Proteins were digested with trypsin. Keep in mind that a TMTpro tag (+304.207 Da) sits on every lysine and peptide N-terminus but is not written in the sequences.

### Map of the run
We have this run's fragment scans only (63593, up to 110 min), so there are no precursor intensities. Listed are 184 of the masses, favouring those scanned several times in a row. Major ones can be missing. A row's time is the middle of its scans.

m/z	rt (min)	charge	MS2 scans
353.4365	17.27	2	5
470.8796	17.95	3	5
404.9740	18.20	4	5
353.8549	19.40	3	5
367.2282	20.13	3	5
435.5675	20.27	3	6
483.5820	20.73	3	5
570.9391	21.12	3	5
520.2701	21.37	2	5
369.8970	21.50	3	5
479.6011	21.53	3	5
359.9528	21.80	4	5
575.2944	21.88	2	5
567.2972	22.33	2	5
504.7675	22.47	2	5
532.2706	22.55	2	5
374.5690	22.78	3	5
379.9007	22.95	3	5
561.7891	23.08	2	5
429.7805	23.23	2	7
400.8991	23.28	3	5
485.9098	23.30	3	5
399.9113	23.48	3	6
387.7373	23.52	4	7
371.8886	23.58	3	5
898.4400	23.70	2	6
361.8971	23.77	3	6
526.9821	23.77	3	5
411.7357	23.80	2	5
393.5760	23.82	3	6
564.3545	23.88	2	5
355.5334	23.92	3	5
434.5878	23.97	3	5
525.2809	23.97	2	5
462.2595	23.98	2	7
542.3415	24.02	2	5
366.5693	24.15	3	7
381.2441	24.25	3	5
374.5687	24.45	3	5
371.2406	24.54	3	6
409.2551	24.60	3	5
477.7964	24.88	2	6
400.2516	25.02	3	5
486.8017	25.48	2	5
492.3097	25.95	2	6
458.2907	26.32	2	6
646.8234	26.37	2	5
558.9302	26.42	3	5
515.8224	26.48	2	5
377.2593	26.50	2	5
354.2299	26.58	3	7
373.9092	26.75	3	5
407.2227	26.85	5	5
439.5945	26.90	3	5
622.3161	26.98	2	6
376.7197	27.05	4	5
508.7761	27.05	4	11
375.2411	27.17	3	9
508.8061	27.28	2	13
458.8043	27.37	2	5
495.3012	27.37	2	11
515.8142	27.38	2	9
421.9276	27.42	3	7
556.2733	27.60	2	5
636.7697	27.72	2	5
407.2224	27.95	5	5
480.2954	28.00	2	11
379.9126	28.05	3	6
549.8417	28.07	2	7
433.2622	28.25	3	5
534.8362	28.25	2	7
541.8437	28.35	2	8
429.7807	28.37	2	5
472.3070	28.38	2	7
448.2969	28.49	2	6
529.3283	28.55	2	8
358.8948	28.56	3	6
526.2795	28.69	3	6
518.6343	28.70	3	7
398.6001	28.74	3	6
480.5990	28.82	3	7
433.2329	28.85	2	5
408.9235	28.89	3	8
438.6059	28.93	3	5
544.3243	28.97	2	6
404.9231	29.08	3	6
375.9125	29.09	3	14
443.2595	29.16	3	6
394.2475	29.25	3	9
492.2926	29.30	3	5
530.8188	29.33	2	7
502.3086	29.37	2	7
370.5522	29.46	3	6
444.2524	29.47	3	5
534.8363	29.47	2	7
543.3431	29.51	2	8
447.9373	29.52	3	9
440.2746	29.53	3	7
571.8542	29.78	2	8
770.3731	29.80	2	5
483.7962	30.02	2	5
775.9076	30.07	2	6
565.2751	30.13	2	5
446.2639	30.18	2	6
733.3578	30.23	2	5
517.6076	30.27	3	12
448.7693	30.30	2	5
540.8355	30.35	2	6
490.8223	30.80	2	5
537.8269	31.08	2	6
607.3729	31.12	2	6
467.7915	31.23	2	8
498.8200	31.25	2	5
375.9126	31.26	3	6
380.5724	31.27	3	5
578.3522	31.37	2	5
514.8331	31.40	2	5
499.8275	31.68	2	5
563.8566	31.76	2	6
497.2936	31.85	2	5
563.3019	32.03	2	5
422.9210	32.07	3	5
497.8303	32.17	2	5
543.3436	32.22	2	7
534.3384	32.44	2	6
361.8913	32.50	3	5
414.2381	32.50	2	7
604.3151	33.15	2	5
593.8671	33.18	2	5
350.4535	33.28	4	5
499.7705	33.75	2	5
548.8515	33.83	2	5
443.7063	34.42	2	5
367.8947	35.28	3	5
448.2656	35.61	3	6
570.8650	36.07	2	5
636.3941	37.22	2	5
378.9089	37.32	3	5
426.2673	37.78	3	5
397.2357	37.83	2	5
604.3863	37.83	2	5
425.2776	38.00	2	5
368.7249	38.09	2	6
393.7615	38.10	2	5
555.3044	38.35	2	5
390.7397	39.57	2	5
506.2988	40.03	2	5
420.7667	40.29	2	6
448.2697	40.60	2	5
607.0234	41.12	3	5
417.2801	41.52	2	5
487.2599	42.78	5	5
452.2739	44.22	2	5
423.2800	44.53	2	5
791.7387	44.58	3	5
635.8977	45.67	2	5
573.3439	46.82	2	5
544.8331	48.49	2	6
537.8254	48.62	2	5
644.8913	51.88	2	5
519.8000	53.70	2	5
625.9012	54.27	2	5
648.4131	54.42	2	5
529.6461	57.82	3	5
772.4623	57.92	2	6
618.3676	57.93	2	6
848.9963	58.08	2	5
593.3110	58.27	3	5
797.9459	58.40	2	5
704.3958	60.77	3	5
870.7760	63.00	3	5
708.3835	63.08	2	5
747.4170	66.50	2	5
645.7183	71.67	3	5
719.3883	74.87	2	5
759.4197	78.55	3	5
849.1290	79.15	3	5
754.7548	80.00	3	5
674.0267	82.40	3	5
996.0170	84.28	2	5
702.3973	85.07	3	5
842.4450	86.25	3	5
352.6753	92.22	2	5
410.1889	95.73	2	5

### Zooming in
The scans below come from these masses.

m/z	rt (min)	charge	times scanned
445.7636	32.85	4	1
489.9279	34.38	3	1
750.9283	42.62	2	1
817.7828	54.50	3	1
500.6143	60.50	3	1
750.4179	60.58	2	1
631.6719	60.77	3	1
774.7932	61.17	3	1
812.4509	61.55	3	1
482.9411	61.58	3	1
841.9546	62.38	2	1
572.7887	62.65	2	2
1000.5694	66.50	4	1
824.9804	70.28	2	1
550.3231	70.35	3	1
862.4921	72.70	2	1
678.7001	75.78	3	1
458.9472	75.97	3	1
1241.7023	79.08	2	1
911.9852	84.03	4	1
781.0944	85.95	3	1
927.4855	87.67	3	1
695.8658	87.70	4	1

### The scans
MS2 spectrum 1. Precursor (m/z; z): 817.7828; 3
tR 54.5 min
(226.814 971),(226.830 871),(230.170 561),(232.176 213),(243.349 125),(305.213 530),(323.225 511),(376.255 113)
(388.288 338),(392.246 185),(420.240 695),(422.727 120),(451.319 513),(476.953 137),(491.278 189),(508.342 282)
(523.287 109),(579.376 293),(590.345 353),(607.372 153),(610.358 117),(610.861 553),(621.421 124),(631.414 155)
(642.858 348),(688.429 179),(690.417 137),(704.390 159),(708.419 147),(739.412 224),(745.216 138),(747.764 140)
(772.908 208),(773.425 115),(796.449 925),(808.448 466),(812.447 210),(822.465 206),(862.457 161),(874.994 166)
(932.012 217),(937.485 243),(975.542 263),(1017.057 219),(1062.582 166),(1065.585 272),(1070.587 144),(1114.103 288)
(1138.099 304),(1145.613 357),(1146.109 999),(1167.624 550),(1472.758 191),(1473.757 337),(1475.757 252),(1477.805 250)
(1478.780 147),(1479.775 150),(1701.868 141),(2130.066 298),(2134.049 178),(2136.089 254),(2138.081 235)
Peak identities: y5 at 808.448 | y7 at 1070.587 | y8 at 1167.624 | b1 at 420.240 | b6++ at 642.858 | b8++ at 772.908 | b9++ at 822.465 | a1 at 392.246 | prec-CH4SO+++ at 796.449 | intact tag at 305.213
ID: DM(ox)GLKDPYVGKGDQ
Match confidence: high, 90%

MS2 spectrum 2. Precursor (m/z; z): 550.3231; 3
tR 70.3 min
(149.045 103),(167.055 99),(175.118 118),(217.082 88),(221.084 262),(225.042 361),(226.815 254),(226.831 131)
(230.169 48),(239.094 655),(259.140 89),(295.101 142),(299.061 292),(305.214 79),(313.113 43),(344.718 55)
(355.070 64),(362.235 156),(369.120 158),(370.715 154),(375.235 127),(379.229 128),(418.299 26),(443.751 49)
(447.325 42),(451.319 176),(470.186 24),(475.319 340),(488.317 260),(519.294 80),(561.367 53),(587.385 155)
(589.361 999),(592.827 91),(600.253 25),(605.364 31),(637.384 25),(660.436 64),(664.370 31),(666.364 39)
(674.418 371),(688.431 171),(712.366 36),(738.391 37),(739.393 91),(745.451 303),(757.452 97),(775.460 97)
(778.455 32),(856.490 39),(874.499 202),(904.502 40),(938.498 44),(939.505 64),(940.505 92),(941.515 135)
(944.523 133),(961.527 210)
Peak identities: y1 at 175.118 | y3 at 375.235 | y4 at 488.317 | y5 at 587.385 | y6 at 674.418 | y7 at 745.451 | y8 at 874.499 | y9 at 961.527 | b1 at 362.235 | b2 at 475.319 | b3 at 589.361 | b4 at 688.431 | b5 at 775.460 | b6 at 904.502 | y2-NH3 at 259.140 | y8-H2O at 856.490 | b5-H2O at 757.452 | a2 at 447.325 | a3 at 561.367 | a4 at 660.436 | int SE at 217.082 | intact tag at 305.214
ID: GLNVSEASVLVTR
Match confidence: very high, 99%

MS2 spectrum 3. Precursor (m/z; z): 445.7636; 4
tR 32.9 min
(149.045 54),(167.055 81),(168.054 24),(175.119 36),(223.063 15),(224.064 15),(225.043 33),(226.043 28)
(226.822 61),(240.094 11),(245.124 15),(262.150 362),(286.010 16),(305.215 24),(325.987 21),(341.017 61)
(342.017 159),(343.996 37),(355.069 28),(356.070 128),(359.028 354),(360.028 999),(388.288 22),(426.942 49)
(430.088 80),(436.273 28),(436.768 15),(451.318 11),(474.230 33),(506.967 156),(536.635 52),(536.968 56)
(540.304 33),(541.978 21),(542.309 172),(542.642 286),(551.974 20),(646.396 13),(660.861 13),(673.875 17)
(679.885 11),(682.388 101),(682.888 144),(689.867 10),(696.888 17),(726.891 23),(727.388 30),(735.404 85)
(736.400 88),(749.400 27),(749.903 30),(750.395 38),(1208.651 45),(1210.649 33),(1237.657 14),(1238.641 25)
Peak identities: none
ID: no peptide assigned

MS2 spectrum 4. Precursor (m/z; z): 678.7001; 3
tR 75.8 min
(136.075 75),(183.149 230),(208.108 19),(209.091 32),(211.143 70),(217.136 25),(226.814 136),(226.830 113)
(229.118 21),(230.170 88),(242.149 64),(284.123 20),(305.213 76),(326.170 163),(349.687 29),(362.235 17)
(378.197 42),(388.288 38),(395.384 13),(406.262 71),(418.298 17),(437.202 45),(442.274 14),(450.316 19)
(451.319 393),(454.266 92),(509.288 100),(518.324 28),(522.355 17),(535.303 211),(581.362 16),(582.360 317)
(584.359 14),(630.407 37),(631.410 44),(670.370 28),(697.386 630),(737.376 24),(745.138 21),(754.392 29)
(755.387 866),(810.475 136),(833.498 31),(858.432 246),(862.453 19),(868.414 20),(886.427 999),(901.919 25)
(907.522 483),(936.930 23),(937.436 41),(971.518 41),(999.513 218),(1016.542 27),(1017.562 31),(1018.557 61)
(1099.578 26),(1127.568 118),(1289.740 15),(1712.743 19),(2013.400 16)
Peak identities: y1 at 451.319 | y2 at 582.360 | y3 at 697.386 | y4 at 810.475 | y5 at 907.522 | y5++ at 454.266 | b1 at 406.262 | b2 at 535.303 | b4 at 755.387 | b5 at 886.427 | b6 at 999.513 | b7 at 1127.568 | y6-H2O at 1017.562 | y6-NH3 at 1018.557 | y6-H2O++ at 509.288 | b4-H2O at 737.376 | b5-H2O at 868.414 | a3 at 670.370 | a5 at 858.432 | a6 at 971.518 | a7 at 1099.578 | int PI-CO at 183.149 | int PI at 211.143 | int ID at 229.118 | int IQ at 242.149 | int PID at 326.170 | imm. Y at 136.075 | intact tag at 305.213
ID: TEYGMIQPIDMK
Match confidence: very high, 99%

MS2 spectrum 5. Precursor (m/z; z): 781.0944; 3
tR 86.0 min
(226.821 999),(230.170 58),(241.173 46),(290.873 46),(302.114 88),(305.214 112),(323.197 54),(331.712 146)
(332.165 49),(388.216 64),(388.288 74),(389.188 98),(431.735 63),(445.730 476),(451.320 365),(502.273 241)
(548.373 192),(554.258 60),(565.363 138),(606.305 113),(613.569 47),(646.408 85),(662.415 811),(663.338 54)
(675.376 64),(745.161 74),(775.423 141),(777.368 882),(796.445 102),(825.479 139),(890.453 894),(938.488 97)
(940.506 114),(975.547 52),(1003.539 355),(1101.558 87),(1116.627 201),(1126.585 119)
Peak identities: y1 at 451.320 | y2 at 565.363 | y3 at 662.415 | y3++ at 331.712 | y4 at 825.479 | y5 at 940.506 | y6 at 1126.585 | b3 at 606.305 | b5 at 777.368 | b6 at 890.453 | b7 at 1003.539 | b8 at 1116.627 | y3-NH3++ at 323.197 | a7 at 975.547 | prec-NH3+++ at 775.423 | int WD at 302.114 | intact tag at 305.214
ID: DADGNLILVWDYPNK
Match confidence: very high, 99%

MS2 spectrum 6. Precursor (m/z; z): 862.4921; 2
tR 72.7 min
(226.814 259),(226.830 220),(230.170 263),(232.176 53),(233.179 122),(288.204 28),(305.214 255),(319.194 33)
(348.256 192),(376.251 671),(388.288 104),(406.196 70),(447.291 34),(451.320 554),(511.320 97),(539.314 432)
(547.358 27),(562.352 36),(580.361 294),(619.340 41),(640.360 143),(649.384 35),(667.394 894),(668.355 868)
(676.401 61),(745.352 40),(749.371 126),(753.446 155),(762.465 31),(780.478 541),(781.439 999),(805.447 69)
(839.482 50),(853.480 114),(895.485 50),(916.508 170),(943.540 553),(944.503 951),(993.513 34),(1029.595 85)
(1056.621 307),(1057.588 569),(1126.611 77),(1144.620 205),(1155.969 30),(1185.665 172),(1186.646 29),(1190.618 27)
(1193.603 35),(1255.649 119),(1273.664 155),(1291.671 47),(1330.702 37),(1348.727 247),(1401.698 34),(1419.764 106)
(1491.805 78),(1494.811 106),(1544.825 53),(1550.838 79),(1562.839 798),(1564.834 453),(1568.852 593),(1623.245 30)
Peak identities: y1 at 451.320 | y2 at 580.361 | y3 at 667.394 | y4 at 780.478 | y5 at 943.540 | y6 at 1056.621 | y7 at 1185.665 | y8 at 1348.727 | b1 at 376.251 | b2 at 539.314 | b3 at 668.355 | b4 at 781.439 | b5 at 944.503 | b6 at 1057.588 | b7 at 1144.620 | b8 at 1273.664 | y2-H2O at 562.352 | y3-H2O at 649.384 | y4-H2O at 762.465 | b7-H2O at 1126.611 | b8-H2O at 1255.649 | a1 at 348.256 | a2 at 511.320 | a3 at 640.360 | a4 at 753.446 | a5 at 916.508 | a6 at 1029.595 | prec-H2O++ at 853.480 | int YEL at 406.196 | intact tag at 305.214
ID: AYELYLSEK
Match confidence: very high, 99%

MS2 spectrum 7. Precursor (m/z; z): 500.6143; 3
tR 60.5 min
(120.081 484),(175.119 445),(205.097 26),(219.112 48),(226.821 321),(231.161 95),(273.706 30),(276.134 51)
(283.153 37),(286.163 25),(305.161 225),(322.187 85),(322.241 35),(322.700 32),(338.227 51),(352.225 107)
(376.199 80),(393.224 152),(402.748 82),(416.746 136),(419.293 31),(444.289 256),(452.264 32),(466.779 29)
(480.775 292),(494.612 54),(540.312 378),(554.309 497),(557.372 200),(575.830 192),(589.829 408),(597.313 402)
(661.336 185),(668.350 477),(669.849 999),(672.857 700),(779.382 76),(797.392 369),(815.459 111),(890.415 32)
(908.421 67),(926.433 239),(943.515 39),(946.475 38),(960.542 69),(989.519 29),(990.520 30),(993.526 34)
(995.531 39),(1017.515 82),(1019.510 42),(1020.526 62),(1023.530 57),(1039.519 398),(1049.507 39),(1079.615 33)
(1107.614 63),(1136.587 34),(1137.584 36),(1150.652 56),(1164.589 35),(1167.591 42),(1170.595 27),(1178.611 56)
Peak identities: y1 at 175.119 | y2 at 322.187 | y3 at 393.224 | y5 at 597.313 | y6 at 668.350 | y7 at 797.392 | y8 at 926.433 | y9 at 1039.519 | b1++ at 231.161 | b3++ at 352.225 | b4++ at 416.746 | b5++ at 452.264 | b6 at 960.542 | b6++ at 480.775 | b7 at 1107.614 | b7++ at 554.309 | b8++ at 589.829 | y2-NH3 at 305.161 | y3-NH3 at 376.199 | y7-H2O at 779.382 | y8-H2O at 908.421 | b2-NH3 at 557.372 | b4-NH3 at 815.459 | b6-NH3 at 943.515 | a7 at 1079.615 | prec-H2O+++ at 494.612 | int GF at 205.097 | int FA at 219.112 | int AGF at 276.134 | imm. F at 120.081
ID: RLEEAGFAFR
Match confidence: very high, 99%

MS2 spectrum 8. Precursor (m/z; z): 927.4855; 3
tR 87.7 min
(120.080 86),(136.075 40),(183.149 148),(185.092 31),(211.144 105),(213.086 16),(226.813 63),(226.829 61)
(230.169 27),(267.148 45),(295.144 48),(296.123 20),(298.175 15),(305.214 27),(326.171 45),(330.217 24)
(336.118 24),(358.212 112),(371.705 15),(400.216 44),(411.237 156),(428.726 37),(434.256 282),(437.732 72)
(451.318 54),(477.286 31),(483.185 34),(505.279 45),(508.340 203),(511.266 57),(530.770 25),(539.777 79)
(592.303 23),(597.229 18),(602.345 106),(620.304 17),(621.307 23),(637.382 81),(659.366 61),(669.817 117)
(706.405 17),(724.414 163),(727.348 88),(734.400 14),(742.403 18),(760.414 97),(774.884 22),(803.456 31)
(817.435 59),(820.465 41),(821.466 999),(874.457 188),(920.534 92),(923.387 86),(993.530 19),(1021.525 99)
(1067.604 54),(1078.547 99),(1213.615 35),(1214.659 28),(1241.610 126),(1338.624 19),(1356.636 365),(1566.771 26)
Peak identities: y1 at 451.318 | y2 at 508.340 | y3 at 637.382 | y4 at 724.414 | y5 at 821.466 | y5++ at 411.237 | y6 at 920.534 | y7 at 1067.604 | b1 at 434.256 | b3 at 602.345 | b4 at 659.366 | b5 at 760.414 | b6 at 817.435 | b7 at 874.457 | b8 at 1021.525 | b9 at 1078.547 | b10 at 1241.610 | b11 at 1356.636 | b13 at 1566.771 | y4-H2O at 706.405 | y5-H2O at 803.456 | b5-H2O at 742.403 | b11-H2O at 1338.624 | a8 at 993.530 | a10 at 1213.615 | int PI-CO at 183.149 | int PS at 185.092 | int PI at 211.144 | int DP at 213.086 | int FF-CO at 267.148 | int FF at 295.144 | int DPI at 326.171 | int GYD at 336.118 | int PIF at 358.212 | int FGYD at 483.185 | int PIFF at 505.279 | imm. F at 120.080 | imm. Y at 136.075 | intact tag at 305.214
ID: EPAGTGGFGYDPIFFVPSEGK
Match confidence: very high, 99%

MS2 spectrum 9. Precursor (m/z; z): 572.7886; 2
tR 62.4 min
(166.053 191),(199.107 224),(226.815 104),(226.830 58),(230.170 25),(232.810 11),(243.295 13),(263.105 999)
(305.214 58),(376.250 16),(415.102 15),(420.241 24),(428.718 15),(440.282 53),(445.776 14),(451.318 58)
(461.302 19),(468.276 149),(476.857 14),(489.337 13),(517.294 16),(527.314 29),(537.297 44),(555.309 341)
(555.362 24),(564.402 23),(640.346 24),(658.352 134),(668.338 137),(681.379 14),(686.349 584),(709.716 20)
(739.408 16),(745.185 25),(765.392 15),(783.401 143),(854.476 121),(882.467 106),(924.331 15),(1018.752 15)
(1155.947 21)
Peak identities: y1 at 166.053 | y2 at 263.105 | b1 at 468.276 | b2 at 555.309 | b3 at 686.349 | b4 at 783.401 | b5 at 882.467 | y2-CH4SO at 199.107 | b2-H2O at 537.297 | b3-H2O at 668.338 | b4-H2O at 765.392 | a1 at 440.282 | a2 at 527.314 | a3 at 658.352 | a5 at 854.476 | intact tag at 305.214
ID: YSMPVPM(ox)
Match confidence: very high, 98%

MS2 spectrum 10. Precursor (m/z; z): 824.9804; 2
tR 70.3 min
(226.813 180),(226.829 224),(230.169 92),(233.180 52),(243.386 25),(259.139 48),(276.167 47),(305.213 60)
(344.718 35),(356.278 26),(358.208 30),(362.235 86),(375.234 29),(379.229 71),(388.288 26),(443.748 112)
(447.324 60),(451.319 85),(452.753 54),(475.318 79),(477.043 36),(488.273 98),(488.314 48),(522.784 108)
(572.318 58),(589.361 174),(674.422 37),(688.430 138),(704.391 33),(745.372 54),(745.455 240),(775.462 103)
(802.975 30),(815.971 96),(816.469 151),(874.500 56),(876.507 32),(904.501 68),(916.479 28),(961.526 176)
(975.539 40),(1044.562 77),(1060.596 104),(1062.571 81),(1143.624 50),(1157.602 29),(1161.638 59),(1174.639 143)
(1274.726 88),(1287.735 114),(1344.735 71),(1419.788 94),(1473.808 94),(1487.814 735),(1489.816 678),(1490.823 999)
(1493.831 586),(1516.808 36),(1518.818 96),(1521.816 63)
The same neutral mass as scan 2, at another charge and at about the same time. The peaks in common include that scan's b5, b6, y3, y4, y6, y7, y8 and y9.
Peak identities: y2 at 276.167 | y3 at 375.234 | y4 at 488.314 | y6 at 674.422 | y7 at 745.455 | y8 at 874.500 | y9 at 961.526 | y10 at 1060.596 | y11 at 1174.639 | y12 at 1287.735 | b1 at 362.235 | b2 at 475.318 | b3 at 589.361 | b4 at 688.430 | b5 at 775.462 | b6 at 904.501 | b7 at 975.539 | b8 at 1062.571 | b9 at 1161.638 | b10 at 1274.726 | y2-NH3 at 259.139 | y3-NH3 at 358.208 | y11-NH3 at 1157.602 | b8-H2O at 1044.562 | b9-H2O at 1143.624 | a2 at 447.324 | a6 at 876.507 | prec-H2O++ at 815.971 | prec-NH3++ at 816.469 | intact tag at 305.213
ID: GLNVSEASVLVTR
Match confidence: very high, 99%

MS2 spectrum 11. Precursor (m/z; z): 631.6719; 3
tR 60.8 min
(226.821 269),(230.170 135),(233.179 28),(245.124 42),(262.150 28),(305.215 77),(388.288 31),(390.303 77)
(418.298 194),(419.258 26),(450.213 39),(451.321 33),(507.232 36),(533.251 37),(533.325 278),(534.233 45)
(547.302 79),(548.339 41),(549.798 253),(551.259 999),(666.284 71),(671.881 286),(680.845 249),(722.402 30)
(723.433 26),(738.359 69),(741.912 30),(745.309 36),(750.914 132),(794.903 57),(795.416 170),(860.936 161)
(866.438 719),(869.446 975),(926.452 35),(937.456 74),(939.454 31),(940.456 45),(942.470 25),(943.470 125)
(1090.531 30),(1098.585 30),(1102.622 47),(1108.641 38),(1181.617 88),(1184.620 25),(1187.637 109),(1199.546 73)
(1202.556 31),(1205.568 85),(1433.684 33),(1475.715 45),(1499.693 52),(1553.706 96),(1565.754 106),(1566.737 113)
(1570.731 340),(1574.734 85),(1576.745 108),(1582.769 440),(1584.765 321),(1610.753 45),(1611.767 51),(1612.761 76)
Peak identities: y2 at 262.150 | y4 at 450.213 | y5 at 551.259 | y6 at 666.284 | y7 at 1098.585 | y7++ at 549.798 | y9++ at 680.845 | y10 at 1475.715 | y10++ at 738.359 | b1 at 418.298 | b2 at 533.325 | b4 at 795.416 | b6++ at 671.881 | b7++ at 722.402 | b8++ at 750.914 | y2-NH3 at 245.124 | y5-H2O at 533.251 | y5-NH3 at 534.233 | b8-H2O++ at 741.912 | a1 at 390.303 | intact tag at 305.215
ID: LDFDKDTGMSR
Match confidence: very high, 99%

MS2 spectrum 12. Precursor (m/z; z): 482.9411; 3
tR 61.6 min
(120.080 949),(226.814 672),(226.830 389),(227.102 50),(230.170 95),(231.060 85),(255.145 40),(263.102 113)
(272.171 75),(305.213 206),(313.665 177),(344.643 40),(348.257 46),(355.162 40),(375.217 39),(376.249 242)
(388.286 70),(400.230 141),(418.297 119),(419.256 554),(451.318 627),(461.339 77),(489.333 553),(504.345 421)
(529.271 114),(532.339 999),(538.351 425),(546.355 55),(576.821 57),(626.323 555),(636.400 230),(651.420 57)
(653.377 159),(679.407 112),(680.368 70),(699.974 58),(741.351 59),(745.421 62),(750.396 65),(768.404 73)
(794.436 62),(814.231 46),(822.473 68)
Peak identities: y1 at 451.318 | y2 at 538.351 | y3 at 653.377 | y4 at 768.404 | b2 at 419.256 | b3 at 532.339 | b4 at 679.407 | b5 at 794.436 | y4-H2O at 750.396 | a3 at 504.345 | int DD at 231.060 | int FD at 263.102 | imm. F at 120.080 | intact tag at 305.213
ID: GGLFDDSK
Match confidence: very high, 99%
Looks chimeric with: ALFADPEQPR, charge 3, m/z 483.27; its peaks: y2 at 272.171 | y3 at 400.230 | b2 at 489.333 | y4 at 529.271 | y5 at 626.323 | b3 at 636.400 | y6 at 741.351

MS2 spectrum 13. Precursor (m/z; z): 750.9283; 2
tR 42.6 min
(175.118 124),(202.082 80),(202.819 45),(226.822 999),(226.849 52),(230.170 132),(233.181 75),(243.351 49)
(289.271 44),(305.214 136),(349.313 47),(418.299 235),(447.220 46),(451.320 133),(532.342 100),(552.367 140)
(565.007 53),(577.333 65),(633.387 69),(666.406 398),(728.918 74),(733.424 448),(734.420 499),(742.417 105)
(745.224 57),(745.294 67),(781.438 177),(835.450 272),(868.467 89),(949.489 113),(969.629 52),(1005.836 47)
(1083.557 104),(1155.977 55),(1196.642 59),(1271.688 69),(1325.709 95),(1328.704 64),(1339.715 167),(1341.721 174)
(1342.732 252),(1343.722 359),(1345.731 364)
Peak identities: y1 at 451.320 | y2 at 552.367 | y3 at 666.406 | y4 at 781.438 | y5 at 868.467 | y7 at 1083.557 | b1 at 418.299 | b2 at 532.342 | b3 at 633.387 | b5 at 835.450 | b6 at 949.489 | prec-NH3++ at 742.417 | intact tag at 305.214
ID: LNTSN(deam)NTK
Match confidence: very high, 99%

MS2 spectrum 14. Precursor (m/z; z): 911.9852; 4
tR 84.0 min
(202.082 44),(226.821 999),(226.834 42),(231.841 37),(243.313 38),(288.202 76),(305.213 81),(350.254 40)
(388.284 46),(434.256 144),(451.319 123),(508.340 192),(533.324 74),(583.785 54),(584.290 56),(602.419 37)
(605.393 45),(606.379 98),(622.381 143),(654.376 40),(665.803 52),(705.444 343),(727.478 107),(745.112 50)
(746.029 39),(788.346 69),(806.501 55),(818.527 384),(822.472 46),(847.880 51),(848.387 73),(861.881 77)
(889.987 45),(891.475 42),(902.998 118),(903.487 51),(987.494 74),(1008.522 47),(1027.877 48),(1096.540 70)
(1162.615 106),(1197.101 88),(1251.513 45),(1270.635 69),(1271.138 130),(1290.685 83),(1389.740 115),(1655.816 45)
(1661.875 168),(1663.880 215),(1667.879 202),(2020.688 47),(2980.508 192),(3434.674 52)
Peak identities: y1 at 451.319 | y2 at 508.340 | y3 at 622.381 | b3 at 606.379 | b4 at 705.444 | b5 at 818.527 | b19++ at 1197.101 | b20++ at 1270.635 | intact tag at 305.213 | b20++ iso1 at 1271.138
ID: TTVVIPPQNDIDLHANDMNFVAIAENGK
Match confidence: high, 90%

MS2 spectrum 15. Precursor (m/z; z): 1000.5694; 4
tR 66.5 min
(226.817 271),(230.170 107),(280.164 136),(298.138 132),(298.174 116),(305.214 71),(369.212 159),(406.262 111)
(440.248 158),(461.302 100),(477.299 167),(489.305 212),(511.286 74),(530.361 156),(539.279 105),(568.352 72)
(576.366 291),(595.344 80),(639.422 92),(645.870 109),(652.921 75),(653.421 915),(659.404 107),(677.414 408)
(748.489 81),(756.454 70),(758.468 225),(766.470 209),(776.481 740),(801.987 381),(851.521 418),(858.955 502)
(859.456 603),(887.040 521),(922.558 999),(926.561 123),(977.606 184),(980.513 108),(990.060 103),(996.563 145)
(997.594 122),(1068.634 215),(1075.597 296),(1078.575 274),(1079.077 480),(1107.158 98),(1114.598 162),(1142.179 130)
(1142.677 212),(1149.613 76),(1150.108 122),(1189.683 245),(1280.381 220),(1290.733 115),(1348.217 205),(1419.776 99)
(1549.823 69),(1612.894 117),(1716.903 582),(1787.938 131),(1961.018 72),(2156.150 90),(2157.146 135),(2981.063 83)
Peak identities: y5 at 977.606 | y5++ at 489.305 | y7 at 1189.683 | y7++ at 595.344 | y8 at 1290.733 | y8++ at 645.870 | y9 at 1419.776 | y12 at 1716.903 | y12++ at 858.955 | y13 at 1787.938 | y15++ at 980.513 | y17 at 2156.150 | y17++ at 1078.575 | y19++ at 1149.613 | b1 at 406.262 | b2 at 477.299 | b3 at 576.366 | b4 at 677.414 | b5 at 776.481 | b7++ at 653.421 | b9++ at 766.470 | b10++ at 801.987 | b11++ at 851.521 | b12++ at 887.040 | b13++ at 922.558 | b18++ at 1142.179 | y6-NH3 at 1075.597 | b4-H2O at 659.404 | b5-H2O at 758.468 | a5 at 748.489 | int TVP-H2O at 280.164 | int PEA at 298.138 | int TVP at 298.174 | int APVT at 369.212 | int PVTAA at 440.248 | int PK at 530.361 | int PEAVAA at 539.279 | int PKPE at 756.454 | int PKPEAV at 926.561 | intact tag at 305.214 | y12++ iso1 at 859.456 | y17++ iso1 at 1079.077 | b18++ iso1 at 1142.677 | y19++ iso1 at 1150.108 | y17 iso1 at 2157.146
ID: TAVTVPKPEAVAAPVTAAPAEETPDQKIER
Match confidence: very high, 99%

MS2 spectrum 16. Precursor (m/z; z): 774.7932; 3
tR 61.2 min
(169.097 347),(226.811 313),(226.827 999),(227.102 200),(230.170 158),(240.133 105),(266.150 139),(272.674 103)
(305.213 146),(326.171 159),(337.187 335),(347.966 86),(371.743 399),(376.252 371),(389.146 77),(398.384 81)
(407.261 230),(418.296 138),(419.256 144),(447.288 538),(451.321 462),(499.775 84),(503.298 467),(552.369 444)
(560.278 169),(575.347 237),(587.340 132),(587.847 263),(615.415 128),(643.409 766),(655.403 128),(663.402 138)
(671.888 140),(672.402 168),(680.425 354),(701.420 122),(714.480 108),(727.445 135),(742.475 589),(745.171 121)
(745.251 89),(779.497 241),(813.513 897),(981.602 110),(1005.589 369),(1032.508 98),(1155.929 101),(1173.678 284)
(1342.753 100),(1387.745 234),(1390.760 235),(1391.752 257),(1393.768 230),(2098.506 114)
Peak identities: y1 at 451.321 | y2 at 552.369 | y3 at 680.425 | y4 at 779.497 | y6 at 1005.589 | y6++ at 503.298 | y8 at 1173.678 | y8++ at 587.340 | b1 at 376.252 | b2 at 447.288 | b4 at 643.409 | b5 at 742.475 | b6 at 813.513 | b8 at 981.602 | y3-NH3 at 663.402 | a4 at 615.415 | a5 at 714.480 | int AP at 169.097 | int PE at 227.102 | int APA at 240.133 | int PAP at 266.150 | int PEV at 326.171 | int APAP at 337.187 | intact tag at 305.213
ID: AAPVVAPAPAPAPEVQTK
Match confidence: very high, 99%

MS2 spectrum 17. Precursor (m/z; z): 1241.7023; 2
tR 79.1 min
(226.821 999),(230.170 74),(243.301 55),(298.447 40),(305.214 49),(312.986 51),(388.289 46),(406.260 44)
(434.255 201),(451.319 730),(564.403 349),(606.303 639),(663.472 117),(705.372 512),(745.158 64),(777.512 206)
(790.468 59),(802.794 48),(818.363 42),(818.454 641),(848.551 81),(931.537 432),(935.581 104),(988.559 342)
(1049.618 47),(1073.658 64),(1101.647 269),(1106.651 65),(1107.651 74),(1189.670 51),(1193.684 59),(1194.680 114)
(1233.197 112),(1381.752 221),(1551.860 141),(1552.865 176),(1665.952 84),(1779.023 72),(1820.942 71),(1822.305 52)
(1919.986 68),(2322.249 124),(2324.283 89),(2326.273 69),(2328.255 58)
Peak identities: y1 at 451.319 | y2 at 564.403 | y3 at 663.472 | y4 at 777.512 | y5 at 848.551 | y6 at 935.581 | y7 at 1049.618 | y8 at 1106.651 | y9 at 1193.684 | y11 at 1381.752 | y13 at 1551.860 | b1 at 434.255 | b3 at 606.303 | b4 at 705.372 | b5 at 818.454 | b6 at 931.537 | b7 at 988.559 | b8 at 1101.647 | a1 at 406.260 | prec-NH3++ at 1233.197 | intact tag at 305.214 | y8 iso1 at 1107.651 | y13 iso1 at 1552.865
ID: EGDVLLGISTSGNSANVIK
Match confidence: very high, 99%

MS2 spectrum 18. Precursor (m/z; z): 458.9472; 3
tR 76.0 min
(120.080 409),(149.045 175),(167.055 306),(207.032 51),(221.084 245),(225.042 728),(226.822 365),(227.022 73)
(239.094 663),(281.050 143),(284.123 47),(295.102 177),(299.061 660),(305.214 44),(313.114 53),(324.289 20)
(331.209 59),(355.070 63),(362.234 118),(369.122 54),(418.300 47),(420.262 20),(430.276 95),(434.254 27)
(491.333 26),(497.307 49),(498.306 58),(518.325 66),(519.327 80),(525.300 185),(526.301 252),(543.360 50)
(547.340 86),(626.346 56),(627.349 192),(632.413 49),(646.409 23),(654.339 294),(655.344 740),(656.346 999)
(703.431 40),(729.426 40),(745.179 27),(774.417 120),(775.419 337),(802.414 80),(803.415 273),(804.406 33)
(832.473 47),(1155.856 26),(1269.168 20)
Peak identities: y3 at 331.209 | y4 at 430.276 | y5 at 543.360 | y7 at 729.426 | b1 at 418.300 | b2 at 547.340 | b3 at 646.409 | b4 at 703.431 | b5 at 832.473 | intact tag at 305.214
ID: IEVGELVGVR
Match confidence: high, 90%

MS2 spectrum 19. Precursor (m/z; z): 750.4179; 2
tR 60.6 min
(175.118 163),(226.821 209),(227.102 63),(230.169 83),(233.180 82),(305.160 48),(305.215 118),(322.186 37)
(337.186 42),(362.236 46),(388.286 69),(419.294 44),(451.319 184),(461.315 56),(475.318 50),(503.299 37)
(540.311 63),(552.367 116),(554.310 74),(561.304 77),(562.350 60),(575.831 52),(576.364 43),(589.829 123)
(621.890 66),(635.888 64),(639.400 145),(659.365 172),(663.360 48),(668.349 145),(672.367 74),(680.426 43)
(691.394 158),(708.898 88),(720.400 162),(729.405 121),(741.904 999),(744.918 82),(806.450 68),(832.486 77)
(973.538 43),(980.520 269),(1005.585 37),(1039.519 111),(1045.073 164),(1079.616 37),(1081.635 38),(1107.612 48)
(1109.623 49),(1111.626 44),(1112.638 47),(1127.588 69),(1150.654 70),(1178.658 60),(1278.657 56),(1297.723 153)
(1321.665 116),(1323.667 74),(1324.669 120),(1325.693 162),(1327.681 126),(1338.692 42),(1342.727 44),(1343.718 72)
The same neutral mass as scan 7, in a different charge state and at about the same time. The peaks in common include scan 7's b7, b7++, b8++, y1, y2, y6 and y9.
Peak identities: y1 at 175.118 | y2 at 322.186 | y6 at 668.349 | y9 at 1039.519 | b1 at 461.315 | b4 at 832.486 | b7 at 1107.612 | b7++ at 554.310 | b8 at 1178.658 | b8++ at 589.829 | b9++ at 663.360 | y2-NH3 at 305.160 | a7 at 1079.616 | a8 at 1150.654 | prec-NH3++ at 741.904 | intact tag at 305.215
ID: RLEEAGFAFR
Match confidence: very high, 99%
Looks chimeric with: GLTDKFPEDSTK, charge 3, m/z 750.76; its peaks: y1 at 451.319 | b2 at 475.318 | y2 at 552.367 | b3 at 576.364 | y3 at 639.400 | b4 at 691.394 | y6 at 980.520 | y7 at 1127.588

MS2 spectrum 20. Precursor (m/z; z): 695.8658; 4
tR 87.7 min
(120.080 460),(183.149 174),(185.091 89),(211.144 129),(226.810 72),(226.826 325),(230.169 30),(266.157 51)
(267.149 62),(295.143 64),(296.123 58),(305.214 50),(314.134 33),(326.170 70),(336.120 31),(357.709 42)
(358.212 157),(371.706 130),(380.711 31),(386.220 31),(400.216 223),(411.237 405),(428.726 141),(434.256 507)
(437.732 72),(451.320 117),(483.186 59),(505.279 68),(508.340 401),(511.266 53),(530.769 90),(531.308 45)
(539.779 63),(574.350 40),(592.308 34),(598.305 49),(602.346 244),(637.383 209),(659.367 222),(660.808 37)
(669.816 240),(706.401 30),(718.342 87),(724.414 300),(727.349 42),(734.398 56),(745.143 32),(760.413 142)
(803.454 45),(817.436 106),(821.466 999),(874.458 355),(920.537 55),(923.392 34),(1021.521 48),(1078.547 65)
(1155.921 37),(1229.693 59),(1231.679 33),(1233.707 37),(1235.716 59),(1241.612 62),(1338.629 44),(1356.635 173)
The same neutral mass as scan 8, in a different charge state and at about the same time. Shared peaks include that scan's b11, y1, y2, y3, y4, y5, y5++ and y6.
Peak identities: y1 at 451.320 | y2 at 508.340 | y3 at 637.383 | y4 at 724.414 | y5 at 821.466 | y5++ at 411.237 | y6 at 920.537 | b1 at 434.256 | b2 at 531.308 | b3 at 602.346 | b4 at 659.367 | b5 at 760.413 | b6 at 817.436 | b7 at 874.458 | b8 at 1021.521 | b9 at 1078.547 | b10 at 1241.612 | b11 at 1356.635 | y4-H2O at 706.401 | y5-H2O at 803.454 | b11-H2O at 1338.629 | a3 at 574.350 | int PI-CO at 183.149 | int PS at 185.091 | int PI at 211.144 | int FF-CO at 267.149 | int FF at 295.143 | int PSE-H2O at 296.123 | int PSE at 314.134 | int DPI at 326.170 | int GYD at 336.120 | int PIF at 358.212 | int FGYD at 483.186 | int PIFF at 505.279 | imm. F at 120.080 | intact tag at 305.214
ID: EPAGTGGFGYDPIFFVPSEGK
Match confidence: very high, 99%

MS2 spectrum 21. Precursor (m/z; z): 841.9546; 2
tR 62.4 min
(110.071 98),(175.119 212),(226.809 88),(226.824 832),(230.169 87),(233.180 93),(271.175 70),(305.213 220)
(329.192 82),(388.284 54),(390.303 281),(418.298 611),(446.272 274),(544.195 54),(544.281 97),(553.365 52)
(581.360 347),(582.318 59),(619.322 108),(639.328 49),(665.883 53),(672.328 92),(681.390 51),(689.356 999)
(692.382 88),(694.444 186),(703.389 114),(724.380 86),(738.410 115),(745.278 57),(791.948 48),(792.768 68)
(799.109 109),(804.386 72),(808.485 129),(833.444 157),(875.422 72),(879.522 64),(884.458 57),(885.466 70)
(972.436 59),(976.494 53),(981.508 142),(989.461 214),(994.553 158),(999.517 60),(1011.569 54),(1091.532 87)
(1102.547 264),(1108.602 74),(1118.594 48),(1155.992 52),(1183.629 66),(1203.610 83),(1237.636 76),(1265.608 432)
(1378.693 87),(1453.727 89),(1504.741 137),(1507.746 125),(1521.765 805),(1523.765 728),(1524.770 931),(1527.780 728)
Peak identities: y1 at 175.119 | y4 at 446.272 | y6 at 689.356 | y7 at 804.386 | y8 at 875.422 | y9 at 989.461 | y10 at 1102.547 | y11 at 1265.608 | b1 at 418.298 | b2 at 581.360 | b3 at 694.444 | b4 at 808.485 | b5 at 879.522 | b6 at 994.553 | b7 at 1108.602 | b8 at 1237.636 | y2-NH3 at 271.175 | y6-NH3 at 672.328 | y9-NH3 at 972.436 | a1 at 390.303 | a2 at 553.365 | prec-NH3++ at 833.444 | intact tag at 305.213
ID: LYINADNEASIR
Match confidence: very high, 99%

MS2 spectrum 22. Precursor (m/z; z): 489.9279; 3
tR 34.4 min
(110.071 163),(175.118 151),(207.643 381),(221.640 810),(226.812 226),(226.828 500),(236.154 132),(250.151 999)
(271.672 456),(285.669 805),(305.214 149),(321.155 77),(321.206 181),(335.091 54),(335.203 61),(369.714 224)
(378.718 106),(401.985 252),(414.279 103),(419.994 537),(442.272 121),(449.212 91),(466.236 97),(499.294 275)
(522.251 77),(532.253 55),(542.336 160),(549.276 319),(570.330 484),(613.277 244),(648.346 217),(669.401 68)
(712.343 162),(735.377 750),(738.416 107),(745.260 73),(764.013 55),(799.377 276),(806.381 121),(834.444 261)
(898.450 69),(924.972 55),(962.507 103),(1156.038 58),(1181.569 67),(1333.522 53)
Peak identities: y1 at 175.118 | y3 at 466.236 | y4 at 613.277 | y5 at 712.343 | y6 at 799.377 | y7 at 898.450 | b1 at 442.272 | b1++ at 221.640 | b2 at 499.294 | b2++ at 250.151 | b3 at 570.330 | b3++ at 285.669 | b4 at 669.401 | b4++ at 335.203 | b5++ at 378.718 | y2-NH3 at 321.155 | y3-NH3 at 449.212 | y4-CH4SO at 549.276 | y5-CH4SO at 648.346 | y6-CH4SO at 735.377 | y7-CH4SO at 834.444 | y9-CH4SO at 962.507 | b5-H2O at 738.416 | b5-H2O++ at 369.714 | a1 at 414.279 | a3 at 542.336 | imm. H at 110.071 | intact tag at 305.214
ID: HGAVSVM(ox)QYR
Match confidence: very high, 99%

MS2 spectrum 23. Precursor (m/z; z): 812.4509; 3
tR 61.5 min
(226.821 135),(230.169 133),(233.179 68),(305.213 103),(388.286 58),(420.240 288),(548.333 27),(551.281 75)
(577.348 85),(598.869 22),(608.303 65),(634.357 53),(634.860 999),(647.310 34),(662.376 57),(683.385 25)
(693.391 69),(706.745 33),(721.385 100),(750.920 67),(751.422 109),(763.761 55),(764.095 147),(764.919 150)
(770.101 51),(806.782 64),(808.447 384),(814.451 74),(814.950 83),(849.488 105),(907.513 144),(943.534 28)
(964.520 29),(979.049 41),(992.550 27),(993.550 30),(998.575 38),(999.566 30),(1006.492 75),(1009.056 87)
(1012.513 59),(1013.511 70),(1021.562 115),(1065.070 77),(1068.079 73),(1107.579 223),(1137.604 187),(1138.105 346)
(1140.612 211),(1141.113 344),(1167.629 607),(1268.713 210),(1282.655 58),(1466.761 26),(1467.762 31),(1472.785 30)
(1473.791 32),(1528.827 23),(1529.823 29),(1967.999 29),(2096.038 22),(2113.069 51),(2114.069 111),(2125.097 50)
Against scan 1, this peptide measures about 16.00 Da lighter. Shared peaks include that scan's b1, y5 and y8. Moved by the same mass, divided by the ion's charge: that scan's b6++ to 634.860, b8++ to 764.919, b9++ to 814.451.
Peak identities: y4 at 751.422 | y5 at 808.447 | y6 at 907.513 | y8 at 1167.629 | y9 at 1282.655 | b1 at 420.240 | b2 at 551.281 | b3 at 608.303 | b4 at 721.385 | b5++ at 577.348 | b6 at 1268.713 | b6++ at 634.860 | b7++ at 683.385 | b8 at 1528.827 | b8++ at 764.919 | b9++ at 814.451 | a4 at 693.391 | prec-NH3+++ at 806.782 | int KD at 548.333 | int GKGD at 662.376 | intact tag at 305.213 | b9++ iso1 at 814.950 | b8 iso1 at 1529.823
ID: DMGLKDPYVGKGDQ
Match confidence: very high, 99%

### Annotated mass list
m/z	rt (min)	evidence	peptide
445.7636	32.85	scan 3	not assigned
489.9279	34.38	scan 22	HGAVSVM(ox)QYR
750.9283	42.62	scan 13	LNTSN(deam)NTK
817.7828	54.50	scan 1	DM(ox)GLKDPYVGKGDQ
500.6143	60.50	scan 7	RLEEAGFAFR
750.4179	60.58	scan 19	RLEEAGFAFR
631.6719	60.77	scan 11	LDFDKDTGMSR
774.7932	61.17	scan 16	AAPVVAPAPAPAPEVQTK
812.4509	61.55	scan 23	DMGLKDPYVGKGDQ
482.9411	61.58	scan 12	GGLFDDSK
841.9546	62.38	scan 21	LYINADNEASIR
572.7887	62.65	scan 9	YSMPVPM(ox)
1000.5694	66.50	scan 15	TAVTVPKPEAVAAPVTAAPAEETPDQKIER
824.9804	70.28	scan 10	GLNVSEASVLVTR
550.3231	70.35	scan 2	GLNVSEASVLVTR
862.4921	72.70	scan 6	AYELYLSEK
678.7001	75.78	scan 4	TEYGMIQPIDMK
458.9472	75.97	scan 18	IEVGELVGVR
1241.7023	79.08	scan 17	EGDVLLGISTSGNSANVIK
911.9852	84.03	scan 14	TTVVIPPQNDIDLHANDMNFVAIAENGK
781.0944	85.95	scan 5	DADGNLILVWDYPNK
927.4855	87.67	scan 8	EPAGTGGFGYDPIFFVPSEGK
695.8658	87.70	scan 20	EPAGTGGFGYDPIFFVPSEGK